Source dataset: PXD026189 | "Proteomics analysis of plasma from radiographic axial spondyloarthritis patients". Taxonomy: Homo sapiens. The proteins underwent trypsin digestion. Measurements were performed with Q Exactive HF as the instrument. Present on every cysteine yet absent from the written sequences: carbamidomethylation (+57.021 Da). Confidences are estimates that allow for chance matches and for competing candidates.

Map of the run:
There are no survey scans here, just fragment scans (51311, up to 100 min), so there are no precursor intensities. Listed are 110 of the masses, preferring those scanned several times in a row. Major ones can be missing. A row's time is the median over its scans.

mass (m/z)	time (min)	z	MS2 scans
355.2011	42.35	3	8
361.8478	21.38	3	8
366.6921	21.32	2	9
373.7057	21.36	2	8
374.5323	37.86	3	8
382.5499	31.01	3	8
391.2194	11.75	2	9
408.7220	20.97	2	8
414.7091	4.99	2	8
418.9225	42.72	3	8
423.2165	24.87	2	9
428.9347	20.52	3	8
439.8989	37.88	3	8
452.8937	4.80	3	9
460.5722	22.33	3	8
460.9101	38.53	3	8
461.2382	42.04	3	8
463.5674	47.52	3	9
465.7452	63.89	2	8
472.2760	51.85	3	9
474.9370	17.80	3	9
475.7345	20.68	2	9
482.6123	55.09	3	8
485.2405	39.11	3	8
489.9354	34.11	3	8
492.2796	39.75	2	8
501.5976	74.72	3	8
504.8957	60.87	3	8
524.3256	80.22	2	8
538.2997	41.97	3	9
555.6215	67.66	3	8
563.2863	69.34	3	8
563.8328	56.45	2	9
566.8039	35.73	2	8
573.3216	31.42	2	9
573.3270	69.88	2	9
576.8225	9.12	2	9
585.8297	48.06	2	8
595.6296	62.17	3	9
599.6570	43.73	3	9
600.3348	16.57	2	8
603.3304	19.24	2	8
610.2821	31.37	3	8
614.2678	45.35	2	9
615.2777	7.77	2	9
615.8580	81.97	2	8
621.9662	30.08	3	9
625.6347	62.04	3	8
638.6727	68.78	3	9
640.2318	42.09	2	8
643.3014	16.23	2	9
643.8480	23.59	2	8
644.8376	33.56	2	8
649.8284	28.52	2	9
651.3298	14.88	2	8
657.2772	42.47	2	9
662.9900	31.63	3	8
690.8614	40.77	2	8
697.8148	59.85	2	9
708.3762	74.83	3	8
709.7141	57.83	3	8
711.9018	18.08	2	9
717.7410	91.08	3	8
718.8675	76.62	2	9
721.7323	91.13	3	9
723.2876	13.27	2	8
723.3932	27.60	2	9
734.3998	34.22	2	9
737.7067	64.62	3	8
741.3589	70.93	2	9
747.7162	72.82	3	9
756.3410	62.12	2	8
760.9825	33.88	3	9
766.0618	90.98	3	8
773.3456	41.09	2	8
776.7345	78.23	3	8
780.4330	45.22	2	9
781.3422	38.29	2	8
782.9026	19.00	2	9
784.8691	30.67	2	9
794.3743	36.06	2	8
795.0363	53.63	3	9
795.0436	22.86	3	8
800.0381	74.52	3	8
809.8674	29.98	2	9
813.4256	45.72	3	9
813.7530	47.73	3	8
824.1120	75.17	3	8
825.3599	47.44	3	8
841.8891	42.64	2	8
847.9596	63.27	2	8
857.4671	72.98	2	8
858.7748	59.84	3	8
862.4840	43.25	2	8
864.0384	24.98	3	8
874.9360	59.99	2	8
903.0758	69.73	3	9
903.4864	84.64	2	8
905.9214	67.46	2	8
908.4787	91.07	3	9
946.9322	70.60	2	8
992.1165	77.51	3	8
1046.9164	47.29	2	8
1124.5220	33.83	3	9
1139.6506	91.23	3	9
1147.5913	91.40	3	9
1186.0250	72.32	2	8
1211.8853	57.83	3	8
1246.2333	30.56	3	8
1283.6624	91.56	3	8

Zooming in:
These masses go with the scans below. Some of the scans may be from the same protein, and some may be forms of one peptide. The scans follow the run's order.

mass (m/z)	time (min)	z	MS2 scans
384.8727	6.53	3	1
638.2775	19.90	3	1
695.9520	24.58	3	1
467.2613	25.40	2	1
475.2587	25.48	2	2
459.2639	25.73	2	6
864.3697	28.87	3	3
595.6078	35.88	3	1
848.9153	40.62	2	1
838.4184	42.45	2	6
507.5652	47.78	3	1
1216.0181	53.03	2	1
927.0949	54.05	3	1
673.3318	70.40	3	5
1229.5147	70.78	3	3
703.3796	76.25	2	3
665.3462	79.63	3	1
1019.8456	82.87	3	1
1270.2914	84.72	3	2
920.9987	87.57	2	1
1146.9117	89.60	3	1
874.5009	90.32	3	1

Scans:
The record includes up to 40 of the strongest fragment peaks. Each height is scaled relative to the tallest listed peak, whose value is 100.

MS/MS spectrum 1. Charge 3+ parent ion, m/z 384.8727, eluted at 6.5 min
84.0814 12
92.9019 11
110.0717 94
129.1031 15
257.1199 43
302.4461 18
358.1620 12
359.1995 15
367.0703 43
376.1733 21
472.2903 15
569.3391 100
Proposed peptide: HTHHAPLSPR (prob. 0.99)
Protein: Coagulation factor V (F5, P12259)
Matched peaks: 359.1995 -> y3, 472.2903 -> y4, 569.3391 -> y5, 376.1733 -> b3, 257.1199 -> b4²⁺, 358.1620 -> b3-H2O, 110.0717 -> imm(H)

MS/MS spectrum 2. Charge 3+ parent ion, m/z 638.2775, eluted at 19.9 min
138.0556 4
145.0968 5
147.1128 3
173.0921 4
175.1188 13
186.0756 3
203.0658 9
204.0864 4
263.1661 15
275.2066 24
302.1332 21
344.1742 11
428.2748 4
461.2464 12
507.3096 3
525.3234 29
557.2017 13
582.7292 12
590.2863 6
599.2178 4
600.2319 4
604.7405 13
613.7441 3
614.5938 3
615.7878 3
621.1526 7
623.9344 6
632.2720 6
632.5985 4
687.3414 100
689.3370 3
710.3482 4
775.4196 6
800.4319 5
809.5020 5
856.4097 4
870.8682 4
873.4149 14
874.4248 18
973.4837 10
Proposed peptide: ATEDEGSEQKIPEATNR with a calcium ion in place of two protons (+37.947 Da); the site is not settled (prob. 0.40)
Protein: Antithrombin-III (SERPINC1, P01008), if the peptide is right
Matched peaks: 175.1188 -> y1, 461.2464 -> y4, 590.2863 -> y5, 687.3414 -> y6, 344.1742 -> y6²⁺, 800.4319 -> y7, 870.8682 -> y15²⁺, 614.5938 -> y16³⁺, 173.0921 -> b2, 302.1332 -> b3, 557.2017 -> b10²⁺, 613.7441 -> b11²⁺, 604.7405 -> b11-H2O²⁺, 145.0968 -> a2, 632.2720 -> p-H2O³⁺, 632.5985 -> p-NH3³⁺

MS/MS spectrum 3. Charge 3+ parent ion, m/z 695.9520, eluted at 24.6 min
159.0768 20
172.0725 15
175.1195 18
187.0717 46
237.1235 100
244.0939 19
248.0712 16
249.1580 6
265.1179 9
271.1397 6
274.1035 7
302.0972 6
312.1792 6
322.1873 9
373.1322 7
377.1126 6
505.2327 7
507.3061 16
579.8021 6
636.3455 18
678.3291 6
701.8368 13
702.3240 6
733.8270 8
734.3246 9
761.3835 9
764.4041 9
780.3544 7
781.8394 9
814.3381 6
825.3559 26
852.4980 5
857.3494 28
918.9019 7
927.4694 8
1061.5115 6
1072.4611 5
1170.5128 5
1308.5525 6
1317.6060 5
Proposed peptide: ADGESCSASM[+15.9949]M[+15.9949]YQEGKFR (prob. 0.99)
Protein: Antithrombin-III (SERPINC1, P01008)
Matched peaks: 175.1195 -> y1, 322.1873 -> y2, 507.3061 -> y4, 636.3455 -> y5, 764.4041 -> y6, 927.4694 -> y7, 1308.5525 -> y10, 733.8270 -> y12²⁺, 857.3494 -> y14²⁺, 187.0717 -> b2, 244.0939 -> b3, 373.1322 -> b4, 825.3559 -> y14-CH4SO²⁺, 159.0768 -> a2, 274.1035 -> int GES, 302.0972 -> int DGE, 377.1126 -> int ESC, 734.3246 -> y12²⁺ iso1

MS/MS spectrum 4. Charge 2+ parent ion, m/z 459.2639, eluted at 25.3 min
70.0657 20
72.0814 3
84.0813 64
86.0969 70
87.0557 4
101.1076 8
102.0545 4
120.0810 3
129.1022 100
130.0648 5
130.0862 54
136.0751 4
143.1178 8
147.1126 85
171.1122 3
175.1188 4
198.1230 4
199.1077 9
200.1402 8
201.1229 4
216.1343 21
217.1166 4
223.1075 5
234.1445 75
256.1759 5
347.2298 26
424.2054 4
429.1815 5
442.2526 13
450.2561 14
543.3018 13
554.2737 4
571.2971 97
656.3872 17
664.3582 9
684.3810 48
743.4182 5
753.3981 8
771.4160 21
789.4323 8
Proposed peptide: RVWELSK (prob. 0.99)
Protein: Antithrombin-III (SERPINC1, P01008)
Matched peaks: 147.1126 -> y1, 234.1445 -> y2, 347.2298 -> y3, 256.1759 -> b2, 442.2526 -> b3, 571.2971 -> b4, 684.3810 -> b5, 771.4160 -> b6, 129.1022 -> y1-H2O, 130.0862 -> y1-NH3, 216.1343 -> y2-H2O, 217.1166 -> y2-NH3, 554.2737 -> b4-NH3, 753.3981 -> b6-H2O, 543.3018 -> a4, 656.3872 -> a5, 743.4182 -> a6, 450.2561 -> p-H2O²⁺, 201.1229 -> int LS, 72.0814 -> imm(V), 84.0813 -> imm(K-NH3), 86.0969 -> imm(L/I), 101.1076 -> imm(K), 102.0545 -> imm(E)

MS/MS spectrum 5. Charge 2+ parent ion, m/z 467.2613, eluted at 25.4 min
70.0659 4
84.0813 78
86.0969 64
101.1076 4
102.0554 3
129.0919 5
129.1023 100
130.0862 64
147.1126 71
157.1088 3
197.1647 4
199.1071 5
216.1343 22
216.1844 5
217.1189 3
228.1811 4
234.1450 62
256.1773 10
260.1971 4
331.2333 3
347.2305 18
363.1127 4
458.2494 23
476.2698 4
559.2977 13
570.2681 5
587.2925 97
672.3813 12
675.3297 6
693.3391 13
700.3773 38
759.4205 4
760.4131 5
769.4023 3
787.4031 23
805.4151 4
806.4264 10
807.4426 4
Against scan 4, the neutral mass is about 15.99 Da heavier. The peaks in common include scan 4's b2, y1, y2 and y3. Shifted by that mass: that scan's b3 to 458.2494, b4 to 587.2925, b5 to 700.3773, b6 to 787.4031.
Proposed peptide: RVW[+15.9949]ELSK (prob. 0.90)
Protein: Antithrombin-III (SERPINC1, P01008)
Matched peaks: 147.1126 -> y1, 234.1450 -> y2, 347.2305 -> y3, 476.2698 -> y4, 256.1773 -> b2, 458.2494 -> b3, 587.2925 -> b4, 700.3773 -> b5, 787.4031 -> b6, 129.1023 -> y1-H2O, 130.0862 -> y1-NH3, 216.1343 -> y2-H2O, 217.1189 -> y2-NH3, 570.2681 -> b4-NH3, 769.4023 -> b6-H2O, 228.1811 -> a2, 559.2977 -> a4, 672.3813 -> a5, 84.0813 -> imm(K-NH3), 86.0969 -> imm(L/I), 101.1076 -> imm(K), 102.0554 -> imm(E)

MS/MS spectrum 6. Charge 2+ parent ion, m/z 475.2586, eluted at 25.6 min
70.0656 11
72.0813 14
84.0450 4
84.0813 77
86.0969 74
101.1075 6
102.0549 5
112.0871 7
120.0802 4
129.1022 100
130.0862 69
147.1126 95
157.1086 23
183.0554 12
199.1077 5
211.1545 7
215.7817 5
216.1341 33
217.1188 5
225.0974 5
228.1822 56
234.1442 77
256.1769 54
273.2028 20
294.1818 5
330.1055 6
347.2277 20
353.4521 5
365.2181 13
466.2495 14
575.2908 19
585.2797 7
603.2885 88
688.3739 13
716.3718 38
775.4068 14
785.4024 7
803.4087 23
Against scan 4, this peptide measures about 31.99 Da heavier. The peaks in common include that scan's b2, y1, y2 and y3. Moved by the same mass: that scan's b4 to 603.2885, b5 to 716.3718, b6 to 803.4087.
Proposed peptide: RVW[+31.9898]ELSK (prob. 0.85)
Protein: Antithrombin-III (SERPINC1, P01008)
Matched peaks: 147.1126 -> y1, 234.1442 -> y2, 347.2277 -> y3, 256.1769 -> b2, 603.2885 -> b4, 716.3718 -> b5, 803.4087 -> b6, 129.1022 -> y1-H2O, 130.0862 -> y1-NH3, 216.1341 -> y2-H2O, 217.1188 -> y2-NH3, 585.2797 -> b4-H2O, 228.1822 -> a2, 575.2908 -> a4, 688.3739 -> a5, 775.4068 -> a6, 466.2495 -> p-H2O²⁺, 72.0813 -> imm(V), 84.0450 -> imm(E-H2O), 84.0813 -> imm(K-NH3), 86.0969 -> imm(L/I), 101.1075 -> imm(K), 102.0549 -> imm(E), 112.0871 -> imm(R-NH3)

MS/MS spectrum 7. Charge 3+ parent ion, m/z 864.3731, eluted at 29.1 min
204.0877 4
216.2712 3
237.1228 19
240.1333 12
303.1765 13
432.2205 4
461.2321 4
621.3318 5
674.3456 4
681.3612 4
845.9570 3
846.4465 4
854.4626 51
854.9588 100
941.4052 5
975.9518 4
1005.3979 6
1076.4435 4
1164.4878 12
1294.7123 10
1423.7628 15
Proposed peptide: KELFYKADGESCSASM[+15.9949]M[+15.9949]YQEGK (prob. 0.60)
Protein: Antithrombin-III (SERPINC1, P01008), if the peptide is right
Matched peaks: 461.2321 -> y4, 1005.3979 -> y8, 1076.4435 -> y9, 681.3612 -> b5, 941.4052 -> y8-CH4SO, 240.1333 -> b2-H2O

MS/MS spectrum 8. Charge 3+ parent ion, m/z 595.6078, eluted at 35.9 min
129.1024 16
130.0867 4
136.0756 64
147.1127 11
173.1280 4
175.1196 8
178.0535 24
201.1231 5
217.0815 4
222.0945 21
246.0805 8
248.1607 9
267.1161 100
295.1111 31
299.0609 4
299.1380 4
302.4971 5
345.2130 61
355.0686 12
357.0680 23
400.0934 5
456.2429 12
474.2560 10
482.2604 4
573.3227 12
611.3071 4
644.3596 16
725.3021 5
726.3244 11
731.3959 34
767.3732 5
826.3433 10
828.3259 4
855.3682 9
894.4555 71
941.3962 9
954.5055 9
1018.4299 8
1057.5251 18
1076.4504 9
Proposed peptide: KVM[+15.9949]YTQYEDESFTK (prob. 0.99)
Protein: Coagulation factor V (F5, P12259)
Matched peaks: 147.1127 -> y1, 248.1607 -> y2, 482.2604 -> y4, 611.3071 -> y5, 726.3244 -> y6, 855.3682 -> y7, 1018.4299 -> y8, 767.3732 -> b6, 129.1024 -> y1-H2O, 130.0867 -> y1-NH3, 136.0756 -> imm(Y)
Probable second peptide in the scan: MYYSAVEPTK/2 at m/z 594.78, with 295.1111 -> b2, 345.2130 -> y3, 474.2560 -> y4, 573.3227 -> y5, 644.3596 -> y6, 731.3959 -> y7, 894.4555 -> y8

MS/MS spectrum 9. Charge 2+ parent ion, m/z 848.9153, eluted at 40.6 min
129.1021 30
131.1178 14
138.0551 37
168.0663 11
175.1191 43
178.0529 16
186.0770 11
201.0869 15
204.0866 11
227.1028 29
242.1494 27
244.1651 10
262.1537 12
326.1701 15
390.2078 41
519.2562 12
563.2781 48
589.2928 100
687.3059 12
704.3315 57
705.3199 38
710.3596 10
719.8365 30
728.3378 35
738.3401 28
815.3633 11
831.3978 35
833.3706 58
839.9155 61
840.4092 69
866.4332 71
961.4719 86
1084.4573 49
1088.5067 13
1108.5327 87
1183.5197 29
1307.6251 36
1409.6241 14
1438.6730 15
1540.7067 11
Proposed peptide: LQPLDFKENAEQSR + a sodium ion in place of a proton (+21.982 Da) (site open) (prob. 0.90)
Protein: Antithrombin-III (SERPINC1, P01008)
Matched peaks: 175.1191 -> y1, 262.1537 -> y2, 390.2078 -> y3, 519.2562 -> y4, 704.3315 -> y6, 833.3706 -> y7, 961.4719 -> y8, 1108.5327 -> y9, 728.3378 -> y12²⁺, 242.1494 -> b2, 589.2928 -> b5, 1307.6251 -> b11, 687.3059 -> y6-NH3, 815.3633 -> y7-H2O, 1438.6730 -> y12-NH3, 719.8365 -> y12-NH3²⁺, 839.9155 -> p-H2O²⁺, 840.4092 -> p-NH3²⁺, 201.0869 -> int AE

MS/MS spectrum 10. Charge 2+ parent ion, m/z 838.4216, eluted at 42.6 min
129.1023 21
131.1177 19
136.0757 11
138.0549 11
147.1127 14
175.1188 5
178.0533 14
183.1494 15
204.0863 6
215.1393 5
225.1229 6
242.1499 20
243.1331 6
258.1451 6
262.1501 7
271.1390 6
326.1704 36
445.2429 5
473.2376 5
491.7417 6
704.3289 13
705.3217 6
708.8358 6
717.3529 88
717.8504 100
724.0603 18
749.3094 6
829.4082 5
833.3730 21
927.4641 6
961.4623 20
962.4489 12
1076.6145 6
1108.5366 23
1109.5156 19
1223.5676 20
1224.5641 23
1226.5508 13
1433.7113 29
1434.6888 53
Proposed peptide: LQPLDFKENAEQSR picked at isotope +1 (prob. 0.55); else LQ[+0.9840]PLDFKENAEQSR (prob. 0.15)
Protein: Antithrombin-III (SERPINC1, P01008), if the peptide is right
Matched peaks for the first candidate: 175.1188 -> y1, 262.1501 -> y2, 704.3289 -> y6, 833.3730 -> y7, 961.4623 -> y8, 1108.5366 -> y9, 1223.5676 -> y10, 1433.7113 -> y12, 717.3529 -> y12²⁺, 242.1499 -> b2, 708.8358 -> y12-NH3²⁺, 225.1229 -> b2-NH3, 829.4082 -> p-NH3²⁺, 326.1704 -> int PLD, 473.2376 -> int PLDF, 717.8504 -> y12²⁺ iso1, 1224.5641 -> y10 iso1

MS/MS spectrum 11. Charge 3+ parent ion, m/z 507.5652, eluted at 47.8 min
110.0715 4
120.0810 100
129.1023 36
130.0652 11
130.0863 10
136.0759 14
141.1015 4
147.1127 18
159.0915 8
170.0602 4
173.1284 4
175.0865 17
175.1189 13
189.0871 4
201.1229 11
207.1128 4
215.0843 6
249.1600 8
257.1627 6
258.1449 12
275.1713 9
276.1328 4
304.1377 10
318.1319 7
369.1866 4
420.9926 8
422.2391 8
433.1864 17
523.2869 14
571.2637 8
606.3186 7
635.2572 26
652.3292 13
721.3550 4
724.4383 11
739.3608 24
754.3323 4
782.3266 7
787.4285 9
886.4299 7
Proposed peptide: M[+15.9949]REW[+15.9949]FSETFQK (prob. 0.90)
Protein: Apolipoprotein C-I (APOC1, P02654)
Matched peaks: 147.1127 -> y1, 275.1713 -> y2, 422.2391 -> y3, 523.2869 -> y4, 652.3292 -> y5, 739.3608 -> y6, 886.4299 -> y7, 433.1864 -> b3, 635.2572 -> b4, 318.1319 -> b4²⁺, 782.3266 -> b5, 129.1023 -> y1-H2O, 130.0863 -> y1-NH3, 257.1627 -> y2-H2O, 258.1449 -> y2-NH3, 721.3550 -> y6-H2O, 369.1866 -> b3-CH4SO, 571.2637 -> b4-CH4SO, 754.3323 -> a5, 276.1328 -> int FQ, 120.0810 -> imm(F), 159.0915 -> imm(W)

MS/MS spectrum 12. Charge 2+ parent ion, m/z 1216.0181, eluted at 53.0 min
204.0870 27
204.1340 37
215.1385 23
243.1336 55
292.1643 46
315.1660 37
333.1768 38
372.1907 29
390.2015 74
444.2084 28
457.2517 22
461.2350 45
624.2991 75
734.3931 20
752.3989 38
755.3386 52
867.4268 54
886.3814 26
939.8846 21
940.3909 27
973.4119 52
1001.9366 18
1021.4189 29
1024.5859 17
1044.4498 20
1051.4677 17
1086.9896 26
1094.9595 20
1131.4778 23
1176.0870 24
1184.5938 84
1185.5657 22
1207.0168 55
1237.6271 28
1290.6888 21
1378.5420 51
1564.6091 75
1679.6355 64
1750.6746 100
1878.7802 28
Proposed peptide: ELFYKADGESCSASMMYQEGK (prob. 0.99)
Protein: Antithrombin-III (SERPINC1, P01008)
Matched peaks: 204.1340 -> y2, 333.1768 -> y3, 461.2350 -> y4, 624.2991 -> y5, 755.3386 -> y6, 886.3814 -> y7, 973.4119 -> y8, 1044.4498 -> y9, 1131.4778 -> y10, 1378.5420 -> y12, 1564.6091 -> y14, 1679.6355 -> y15, 1750.6746 -> y16, 1878.7802 -> y17, 939.8846 -> y17²⁺, 1021.4189 -> y18²⁺, 1094.9595 -> y19²⁺, 243.1336 -> b2, 390.2015 -> b3, 752.3989 -> b6, 867.4268 -> b7, 315.1660 -> y3-H2O, 444.2084 -> y4-NH3, 372.1907 -> b3-H2O, 734.3931 -> b6-H2O, 215.1385 -> a2, 1207.0168 -> p-H2O²⁺, 292.1643 -> int YK, 940.3909 -> y17²⁺ iso1

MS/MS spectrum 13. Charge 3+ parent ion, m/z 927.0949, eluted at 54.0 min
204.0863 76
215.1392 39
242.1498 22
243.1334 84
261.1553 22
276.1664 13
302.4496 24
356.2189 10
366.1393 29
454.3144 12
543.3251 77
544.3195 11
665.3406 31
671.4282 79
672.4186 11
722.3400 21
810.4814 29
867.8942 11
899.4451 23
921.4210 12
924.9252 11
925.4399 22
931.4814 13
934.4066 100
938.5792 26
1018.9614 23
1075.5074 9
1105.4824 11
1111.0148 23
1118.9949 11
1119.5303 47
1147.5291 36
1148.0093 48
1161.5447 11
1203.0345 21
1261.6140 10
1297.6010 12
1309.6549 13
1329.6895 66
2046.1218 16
Proposed peptide: LELQGCEVN[+0.9840]GCSTPLGMENGKIENK picked at isotope +1 (prob. 0.70); else LELQ[+0.9840]GCEVNGCSTPLGMENGKIENK picked at isotope +1 (prob. 0.15)
Protein: Coagulation factor V (F5, P12259)
Matched peaks for the first candidate: 261.1553 -> y2, 931.4814 -> y8, 1119.5303 -> y10, 1329.6895 -> y12, 665.3406 -> y12²⁺, 867.8942 -> y16²⁺, 925.4399 -> y17²⁺, 1148.0093 -> y21²⁺, 243.1334 -> b2, 356.2189 -> b3, 1203.0345 -> y22-H2O²⁺, 215.1392 -> a2

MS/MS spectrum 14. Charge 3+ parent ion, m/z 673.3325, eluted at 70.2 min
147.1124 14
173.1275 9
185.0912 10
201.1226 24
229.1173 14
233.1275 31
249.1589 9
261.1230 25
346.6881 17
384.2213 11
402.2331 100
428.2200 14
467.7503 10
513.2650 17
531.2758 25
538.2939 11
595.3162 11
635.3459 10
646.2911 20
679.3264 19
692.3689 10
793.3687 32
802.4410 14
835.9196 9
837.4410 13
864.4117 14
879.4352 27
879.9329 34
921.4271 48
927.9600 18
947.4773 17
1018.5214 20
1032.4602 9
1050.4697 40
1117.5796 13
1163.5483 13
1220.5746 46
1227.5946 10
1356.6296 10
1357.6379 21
Proposed peptide: YPSLSIHGIEGAFDEPGTK (prob. 0.99)
Protein: Beta-Ala-His dipeptidase (CNDP1, Q96KN2)
Matched peaks: 147.1124 -> y1, 402.2331 -> y4, 531.2758 -> y5, 793.3687 -> y7, 864.4117 -> y8, 921.4271 -> y9, 1050.4697 -> y10, 1163.5483 -> y11, 1220.5746 -> y12, 1357.6379 -> y13, 679.3264 -> y13²⁺, 835.9196 -> y16²⁺, 879.4352 -> y17²⁺, 927.9600 -> y18²⁺, 261.1230 -> b2, 428.2200 -> b8²⁺, 384.2213 -> y4-H2O, 513.2650 -> y5-H2O, 1032.4602 -> y10-H2O, 233.1275 -> a2, 173.1275 -> int SL-CO, 185.0912 -> int PS, 201.1226 -> int SL, 635.3459 -> int PSLSIH, 879.9329 -> y17²⁺ iso1

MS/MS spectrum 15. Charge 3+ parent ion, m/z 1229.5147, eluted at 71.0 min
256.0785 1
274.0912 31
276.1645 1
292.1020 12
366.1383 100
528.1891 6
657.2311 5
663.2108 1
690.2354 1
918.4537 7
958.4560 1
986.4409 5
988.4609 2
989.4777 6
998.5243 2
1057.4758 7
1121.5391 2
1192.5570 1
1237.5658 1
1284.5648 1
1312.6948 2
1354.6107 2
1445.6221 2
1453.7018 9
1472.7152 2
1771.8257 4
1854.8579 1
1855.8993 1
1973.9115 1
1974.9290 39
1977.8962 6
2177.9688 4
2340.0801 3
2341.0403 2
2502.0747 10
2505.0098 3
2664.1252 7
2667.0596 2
Proposed peptide: none found

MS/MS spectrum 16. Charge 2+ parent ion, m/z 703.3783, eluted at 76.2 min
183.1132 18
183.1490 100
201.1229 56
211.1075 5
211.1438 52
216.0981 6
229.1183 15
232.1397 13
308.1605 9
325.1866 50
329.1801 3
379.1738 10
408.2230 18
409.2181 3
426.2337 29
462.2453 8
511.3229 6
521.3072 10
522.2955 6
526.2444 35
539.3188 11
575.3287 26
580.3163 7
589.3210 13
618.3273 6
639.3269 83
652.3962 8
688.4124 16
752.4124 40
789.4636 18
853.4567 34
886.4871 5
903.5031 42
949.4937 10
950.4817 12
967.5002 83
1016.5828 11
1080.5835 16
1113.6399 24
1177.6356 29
Proposed peptide: EVPLNTIIFM[+15.9949]GR (prob. 0.99)
Protein: Antithrombin-III (SERPINC1, P01008)
Matched peaks: 232.1397 -> y2, 379.1738 -> y3, 526.2444 -> y4, 639.3269 -> y5, 752.4124 -> y6, 853.4567 -> y7, 967.5002 -> y8, 1080.5835 -> y9, 1177.6356 -> y10, 589.3210 -> y10²⁺, 229.1183 -> b2, 462.2453 -> y4-CH4SO, 575.3287 -> y5-CH4SO, 688.4124 -> y6-CH4SO, 789.4636 -> y7-CH4SO, 903.5031 -> y8-CH4SO, 949.4937 -> y8-H2O, 950.4817 -> y8-NH3, 1016.5828 -> y9-CH4SO, 1113.6399 -> y10-CH4SO, 580.3163 -> y10-H2O²⁺, 211.1075 -> b2-H2O, 308.1605 -> b3-H2O, 201.1229 -> a2, 183.1490 -> int PL-CO, 211.1438 -> int PL, 216.0981 -> int NT, 325.1866 -> int PLN, 329.1801 -> int LNT, 426.2337 -> int PLNT, 539.3188 -> int PLNTI, 652.3962 -> int PLNTII

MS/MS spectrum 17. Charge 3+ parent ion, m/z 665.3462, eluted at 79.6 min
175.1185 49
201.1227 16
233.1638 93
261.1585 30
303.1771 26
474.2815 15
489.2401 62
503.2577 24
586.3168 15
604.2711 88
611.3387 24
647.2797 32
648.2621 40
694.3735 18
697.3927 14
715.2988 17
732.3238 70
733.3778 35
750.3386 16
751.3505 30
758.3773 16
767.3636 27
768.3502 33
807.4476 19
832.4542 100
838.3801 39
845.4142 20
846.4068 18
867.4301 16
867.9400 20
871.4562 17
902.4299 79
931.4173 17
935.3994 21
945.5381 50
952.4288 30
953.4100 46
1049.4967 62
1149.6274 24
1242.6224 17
Proposed peptide: KVEGTAFVIFGIQDGEQR (prob. 0.90)
Protein: Complement C3 (C3, P01024)
Matched peaks: 175.1185 -> y1, 303.1771 -> y2, 489.2401 -> y4, 604.2711 -> y5, 732.3238 -> y6, 845.4142 -> y7, 902.4299 -> y8, 1049.4967 -> y9, 586.3168 -> b6, 832.4542 -> b8, 945.5381 -> b9, 1149.6274 -> b11, 715.2988 -> y6-NH3, 233.1638 -> int IF-CO, 261.1585 -> int IF

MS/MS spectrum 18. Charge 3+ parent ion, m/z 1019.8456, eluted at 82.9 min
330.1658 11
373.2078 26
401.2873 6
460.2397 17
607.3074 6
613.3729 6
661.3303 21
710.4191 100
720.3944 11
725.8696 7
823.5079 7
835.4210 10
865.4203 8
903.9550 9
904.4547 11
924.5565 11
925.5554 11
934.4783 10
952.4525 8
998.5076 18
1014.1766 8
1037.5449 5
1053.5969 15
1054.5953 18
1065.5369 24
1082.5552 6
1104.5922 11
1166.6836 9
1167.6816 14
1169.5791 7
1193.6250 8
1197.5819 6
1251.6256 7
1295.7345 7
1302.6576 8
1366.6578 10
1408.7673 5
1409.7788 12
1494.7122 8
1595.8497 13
Proposed peptide: FRIEDGFSLKEQLQDM[+15.9949]GLVDLFSPEK (prob. 0.99)
Protein: Antithrombin-III (SERPINC1, P01008)
Matched peaks: 373.2078 -> y3, 460.2397 -> y4, 607.3074 -> y5, 720.3944 -> y6, 835.4210 -> y7, 1104.5922 -> y10, 1251.6256 -> y11, 1366.6578 -> y12, 1494.7122 -> y13, 661.3303 -> b5, 865.4203 -> b7, 952.4525 -> b8, 1065.5369 -> b9, 1193.6250 -> b10, 725.8696 -> b12²⁺, 903.9550 -> b15²⁺, 1169.5791 -> b20²⁺, 1302.6576 -> y12-CH4SO, 1037.5449 -> a9, 998.5076 -> p-CH4SO³⁺, 1014.1766 -> p-NH3³⁺, 904.4547 -> b15²⁺ iso1
Probable second peptide in the scan: TLDLGENQLETLPPDLLR/2 at m/z 1019.05, with 330.1658 -> b3, 401.2873 -> y3, 710.4191 -> y6, 823.5079 -> y7, 924.5565 -> y8, 1053.5969 -> y9, 1166.6836 -> y10

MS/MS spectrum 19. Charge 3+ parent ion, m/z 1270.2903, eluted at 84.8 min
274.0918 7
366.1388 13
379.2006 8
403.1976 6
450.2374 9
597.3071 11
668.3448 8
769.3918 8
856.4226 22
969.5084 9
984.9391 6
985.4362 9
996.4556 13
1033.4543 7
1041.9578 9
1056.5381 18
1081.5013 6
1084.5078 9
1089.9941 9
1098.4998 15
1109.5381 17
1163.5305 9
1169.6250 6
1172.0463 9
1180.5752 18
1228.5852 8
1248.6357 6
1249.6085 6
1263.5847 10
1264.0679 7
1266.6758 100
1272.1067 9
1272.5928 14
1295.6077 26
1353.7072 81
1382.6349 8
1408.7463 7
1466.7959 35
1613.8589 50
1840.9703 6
Proposed peptide: FATTFYQHLADSKNDNDNIFLSPLSISTAFAMTK (prob. 0.99)
Protein: Antithrombin-III (SERPINC1, P01008)
Matched peaks: 379.2006 -> y3, 450.2374 -> y4, 597.3071 -> y5, 668.3448 -> y6, 769.3918 -> y7, 856.4226 -> y8, 969.5084 -> y9, 1056.5381 -> y10, 1169.6250 -> y11, 1266.6758 -> y12, 1353.7072 -> y13, 1466.7959 -> y14, 1613.8589 -> y15, 1840.9703 -> y17, 996.4556 -> b8, 1109.5381 -> b9, 1180.5752 -> b10, 1295.6077 -> b11, 1382.6349 -> b12, 984.9391 -> b17²⁺, 1041.9578 -> b18²⁺, 1098.4998 -> b19²⁺, 1172.0463 -> b20²⁺, 1228.5852 -> b21²⁺, 1272.1067 -> b22²⁺, 1248.6357 -> y23-H2O²⁺, 403.1976 -> b4-H2O, 1033.4543 -> b18-NH3²⁺, 1089.9941 -> b19-NH3²⁺, 1263.5847 -> b22-NH3²⁺, 985.4362 -> b17²⁺ iso1

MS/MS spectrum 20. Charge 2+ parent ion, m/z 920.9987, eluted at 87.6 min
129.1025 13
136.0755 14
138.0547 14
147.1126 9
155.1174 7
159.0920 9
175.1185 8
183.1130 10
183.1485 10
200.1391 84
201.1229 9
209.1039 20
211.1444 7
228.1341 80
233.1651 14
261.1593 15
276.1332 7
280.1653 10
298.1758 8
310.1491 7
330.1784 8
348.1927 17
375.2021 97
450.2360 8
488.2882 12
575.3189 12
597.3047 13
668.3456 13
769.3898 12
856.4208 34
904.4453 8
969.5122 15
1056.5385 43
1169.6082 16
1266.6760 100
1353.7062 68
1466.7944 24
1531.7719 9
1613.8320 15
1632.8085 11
Relative to scan 19, the neutral mass is about 1967.87 Da lighter. The peaks in common include that scan's y6, y7, y8, y9, y10, y12, y13 and y14.
Proposed peptide: NIFLSPLSISTAFAMTK (prob. 0.99)
Protein: Antithrombin-III (SERPINC1, P01008)
Matched peaks: 147.1126 -> y1, 450.2360 -> y4, 597.3047 -> y5, 668.3456 -> y6, 769.3898 -> y7, 856.4208 -> y8, 969.5122 -> y9, 1056.5385 -> y10, 1266.6760 -> y12, 1353.7062 -> y13, 1466.7944 -> y14, 228.1341 -> b2, 375.2021 -> b3, 488.2882 -> b4, 575.3189 -> b5, 129.1025 -> y1-H2O, 200.1391 -> a2, 183.1130 -> int LS-H2O, 183.1485 -> int PL-CO, 201.1229 -> int LS, 211.1444 -> int PL, 233.1651 -> int IF-CO, 261.1593 -> int IF, 280.1653 -> int LSP-H2O, 298.1758 -> int LSP, 330.1784 -> int FLS-H2O, 348.1927 -> int FLS

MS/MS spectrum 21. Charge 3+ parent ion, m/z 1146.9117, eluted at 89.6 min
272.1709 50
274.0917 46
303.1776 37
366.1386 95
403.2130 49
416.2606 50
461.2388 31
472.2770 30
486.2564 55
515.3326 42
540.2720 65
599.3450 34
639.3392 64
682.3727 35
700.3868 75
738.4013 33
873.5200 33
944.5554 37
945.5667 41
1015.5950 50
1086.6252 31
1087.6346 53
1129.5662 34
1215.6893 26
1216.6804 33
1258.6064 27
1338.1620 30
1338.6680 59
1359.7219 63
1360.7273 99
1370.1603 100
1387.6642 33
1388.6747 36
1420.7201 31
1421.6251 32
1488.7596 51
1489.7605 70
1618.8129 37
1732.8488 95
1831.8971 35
Proposed peptide: VEKELTPEVLQEWLDELEEMM[+15.9949]LVVHMPR (prob. 0.55); else VEKELTPEVLQEWLDELEEM[+15.9949]MLVVHMPR (prob. 0.35)
Protein: Antithrombin-III (SERPINC1, P01008)
Matched peaks for the first candidate: 272.1709 -> y2, 403.2130 -> y3, 540.2720 -> y4, 639.3392 -> y5, 738.4013 -> y6, 1129.5662 -> y9, 1258.6064 -> y10, 1387.6642 -> y11, 1370.1603 -> y22²⁺, 486.2564 -> b4, 599.3450 -> b5, 700.3868 -> b6, 1338.1620 -> y22-CH4SO²⁺, 682.3727 -> b6-H2O, 472.2770 -> int KELT, 1338.6680 -> y22-CH4SO²⁺ iso1, 1388.6747 -> y11 iso1

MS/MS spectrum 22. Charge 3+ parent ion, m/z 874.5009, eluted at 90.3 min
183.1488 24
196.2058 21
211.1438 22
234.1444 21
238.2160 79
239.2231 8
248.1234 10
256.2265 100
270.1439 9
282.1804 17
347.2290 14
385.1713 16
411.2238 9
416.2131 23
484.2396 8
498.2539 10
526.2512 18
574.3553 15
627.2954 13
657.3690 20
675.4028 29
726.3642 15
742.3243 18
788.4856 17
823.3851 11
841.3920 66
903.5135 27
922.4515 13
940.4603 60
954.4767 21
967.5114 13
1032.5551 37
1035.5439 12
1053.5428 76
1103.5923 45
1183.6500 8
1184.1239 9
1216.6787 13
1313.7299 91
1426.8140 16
Proposed peptide: ANRPFLVFIREVPLNTIIFM[+15.9949]GR picked at isotope +2 (prob. 0.50)
Protein: Antithrombin-III (SERPINC1, P01008), if the peptide is right
Matched peaks: 526.2512 -> y4, 967.5114 -> y8

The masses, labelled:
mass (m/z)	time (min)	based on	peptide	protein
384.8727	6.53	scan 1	HTHHAPLSPR	F5
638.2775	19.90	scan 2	ATEDEGSEQKIPEATNR plus a calcium ion in place of two protons (+37.947 Da), site not determined (only a guess)	SERPINC1, if the peptide is right
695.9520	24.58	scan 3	ADGESCSASM[+15.9949]M[+15.9949]YQEGKFR	SERPINC1
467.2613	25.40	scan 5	RVW[+15.9949]ELSK	SERPINC1
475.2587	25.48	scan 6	RVW[+31.9898]ELSK	SERPINC1
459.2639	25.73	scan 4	RVWELSK	SERPINC1
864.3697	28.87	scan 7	KELFYKADGESCSASM[+15.9949]M[+15.9949]YQEGK (uncertain)	SERPINC1, if the peptide is right
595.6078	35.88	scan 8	KVM[+15.9949]YTQYEDESFTK	F5
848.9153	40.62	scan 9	LQPLDFKENAEQSR and a sodium ion in place of a proton (+21.982 Da), position not fixed by the fragments	SERPINC1
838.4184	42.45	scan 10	LQPLDFKENAEQSR picked at isotope +1 (uncertain)	SERPINC1, if the peptide is right
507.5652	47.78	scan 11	M[+15.9949]REW[+15.9949]FSETFQK	APOC1
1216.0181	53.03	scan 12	ELFYKADGESCSASMMYQEGK	SERPINC1
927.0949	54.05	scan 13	LELQGCEVN[+0.9840]GCSTPLGMENGKIENK picked at isotope +1 (uncertain)	F5
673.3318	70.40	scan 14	YPSLSIHGIEGAFDEPGTK	CNDP1
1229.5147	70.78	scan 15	unknown	-
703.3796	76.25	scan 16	EVPLNTIIFM[+15.9949]GR	SERPINC1
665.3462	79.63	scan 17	KVEGTAFVIFGIQDGEQR	C3
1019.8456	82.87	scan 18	FRIEDGFSLKEQLQDM[+15.9949]GLVDLFSPEK	SERPINC1
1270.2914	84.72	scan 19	FATTFYQHLADSKNDNDNIFLSPLSISTAFAMTK	SERPINC1
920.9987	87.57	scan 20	NIFLSPLSISTAFAMTK	SERPINC1
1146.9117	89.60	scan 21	VEKELTPEVLQEWLDELEEMM[+15.9949]LVVHMPR (site uncertain)	SERPINC1
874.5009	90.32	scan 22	ANRPFLVFIREVPLNTIIFM[+15.9949]GR picked at isotope +2 (only a guess)	SERPINC1, if the peptide is right

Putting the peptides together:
- Scans 1, 8 and 13: 3 peptides of Coagulation factor V (F5, P12259). These scans cover residues 393-406, 1037-1046 and 2056-2080 of its 2224 residues.
- Scans 3, 4, 5, 6, 9, 12, 16, 18, 19, 20 and 21: 9 peptides of Antithrombin-III (SERPINC1, P01008). These scans cover residues 79-85, 90-123, 202-215, 269-291, 327-380 and 446-457 of its 464 residues. Scans 2, 7, 10 and 22 may belong here too.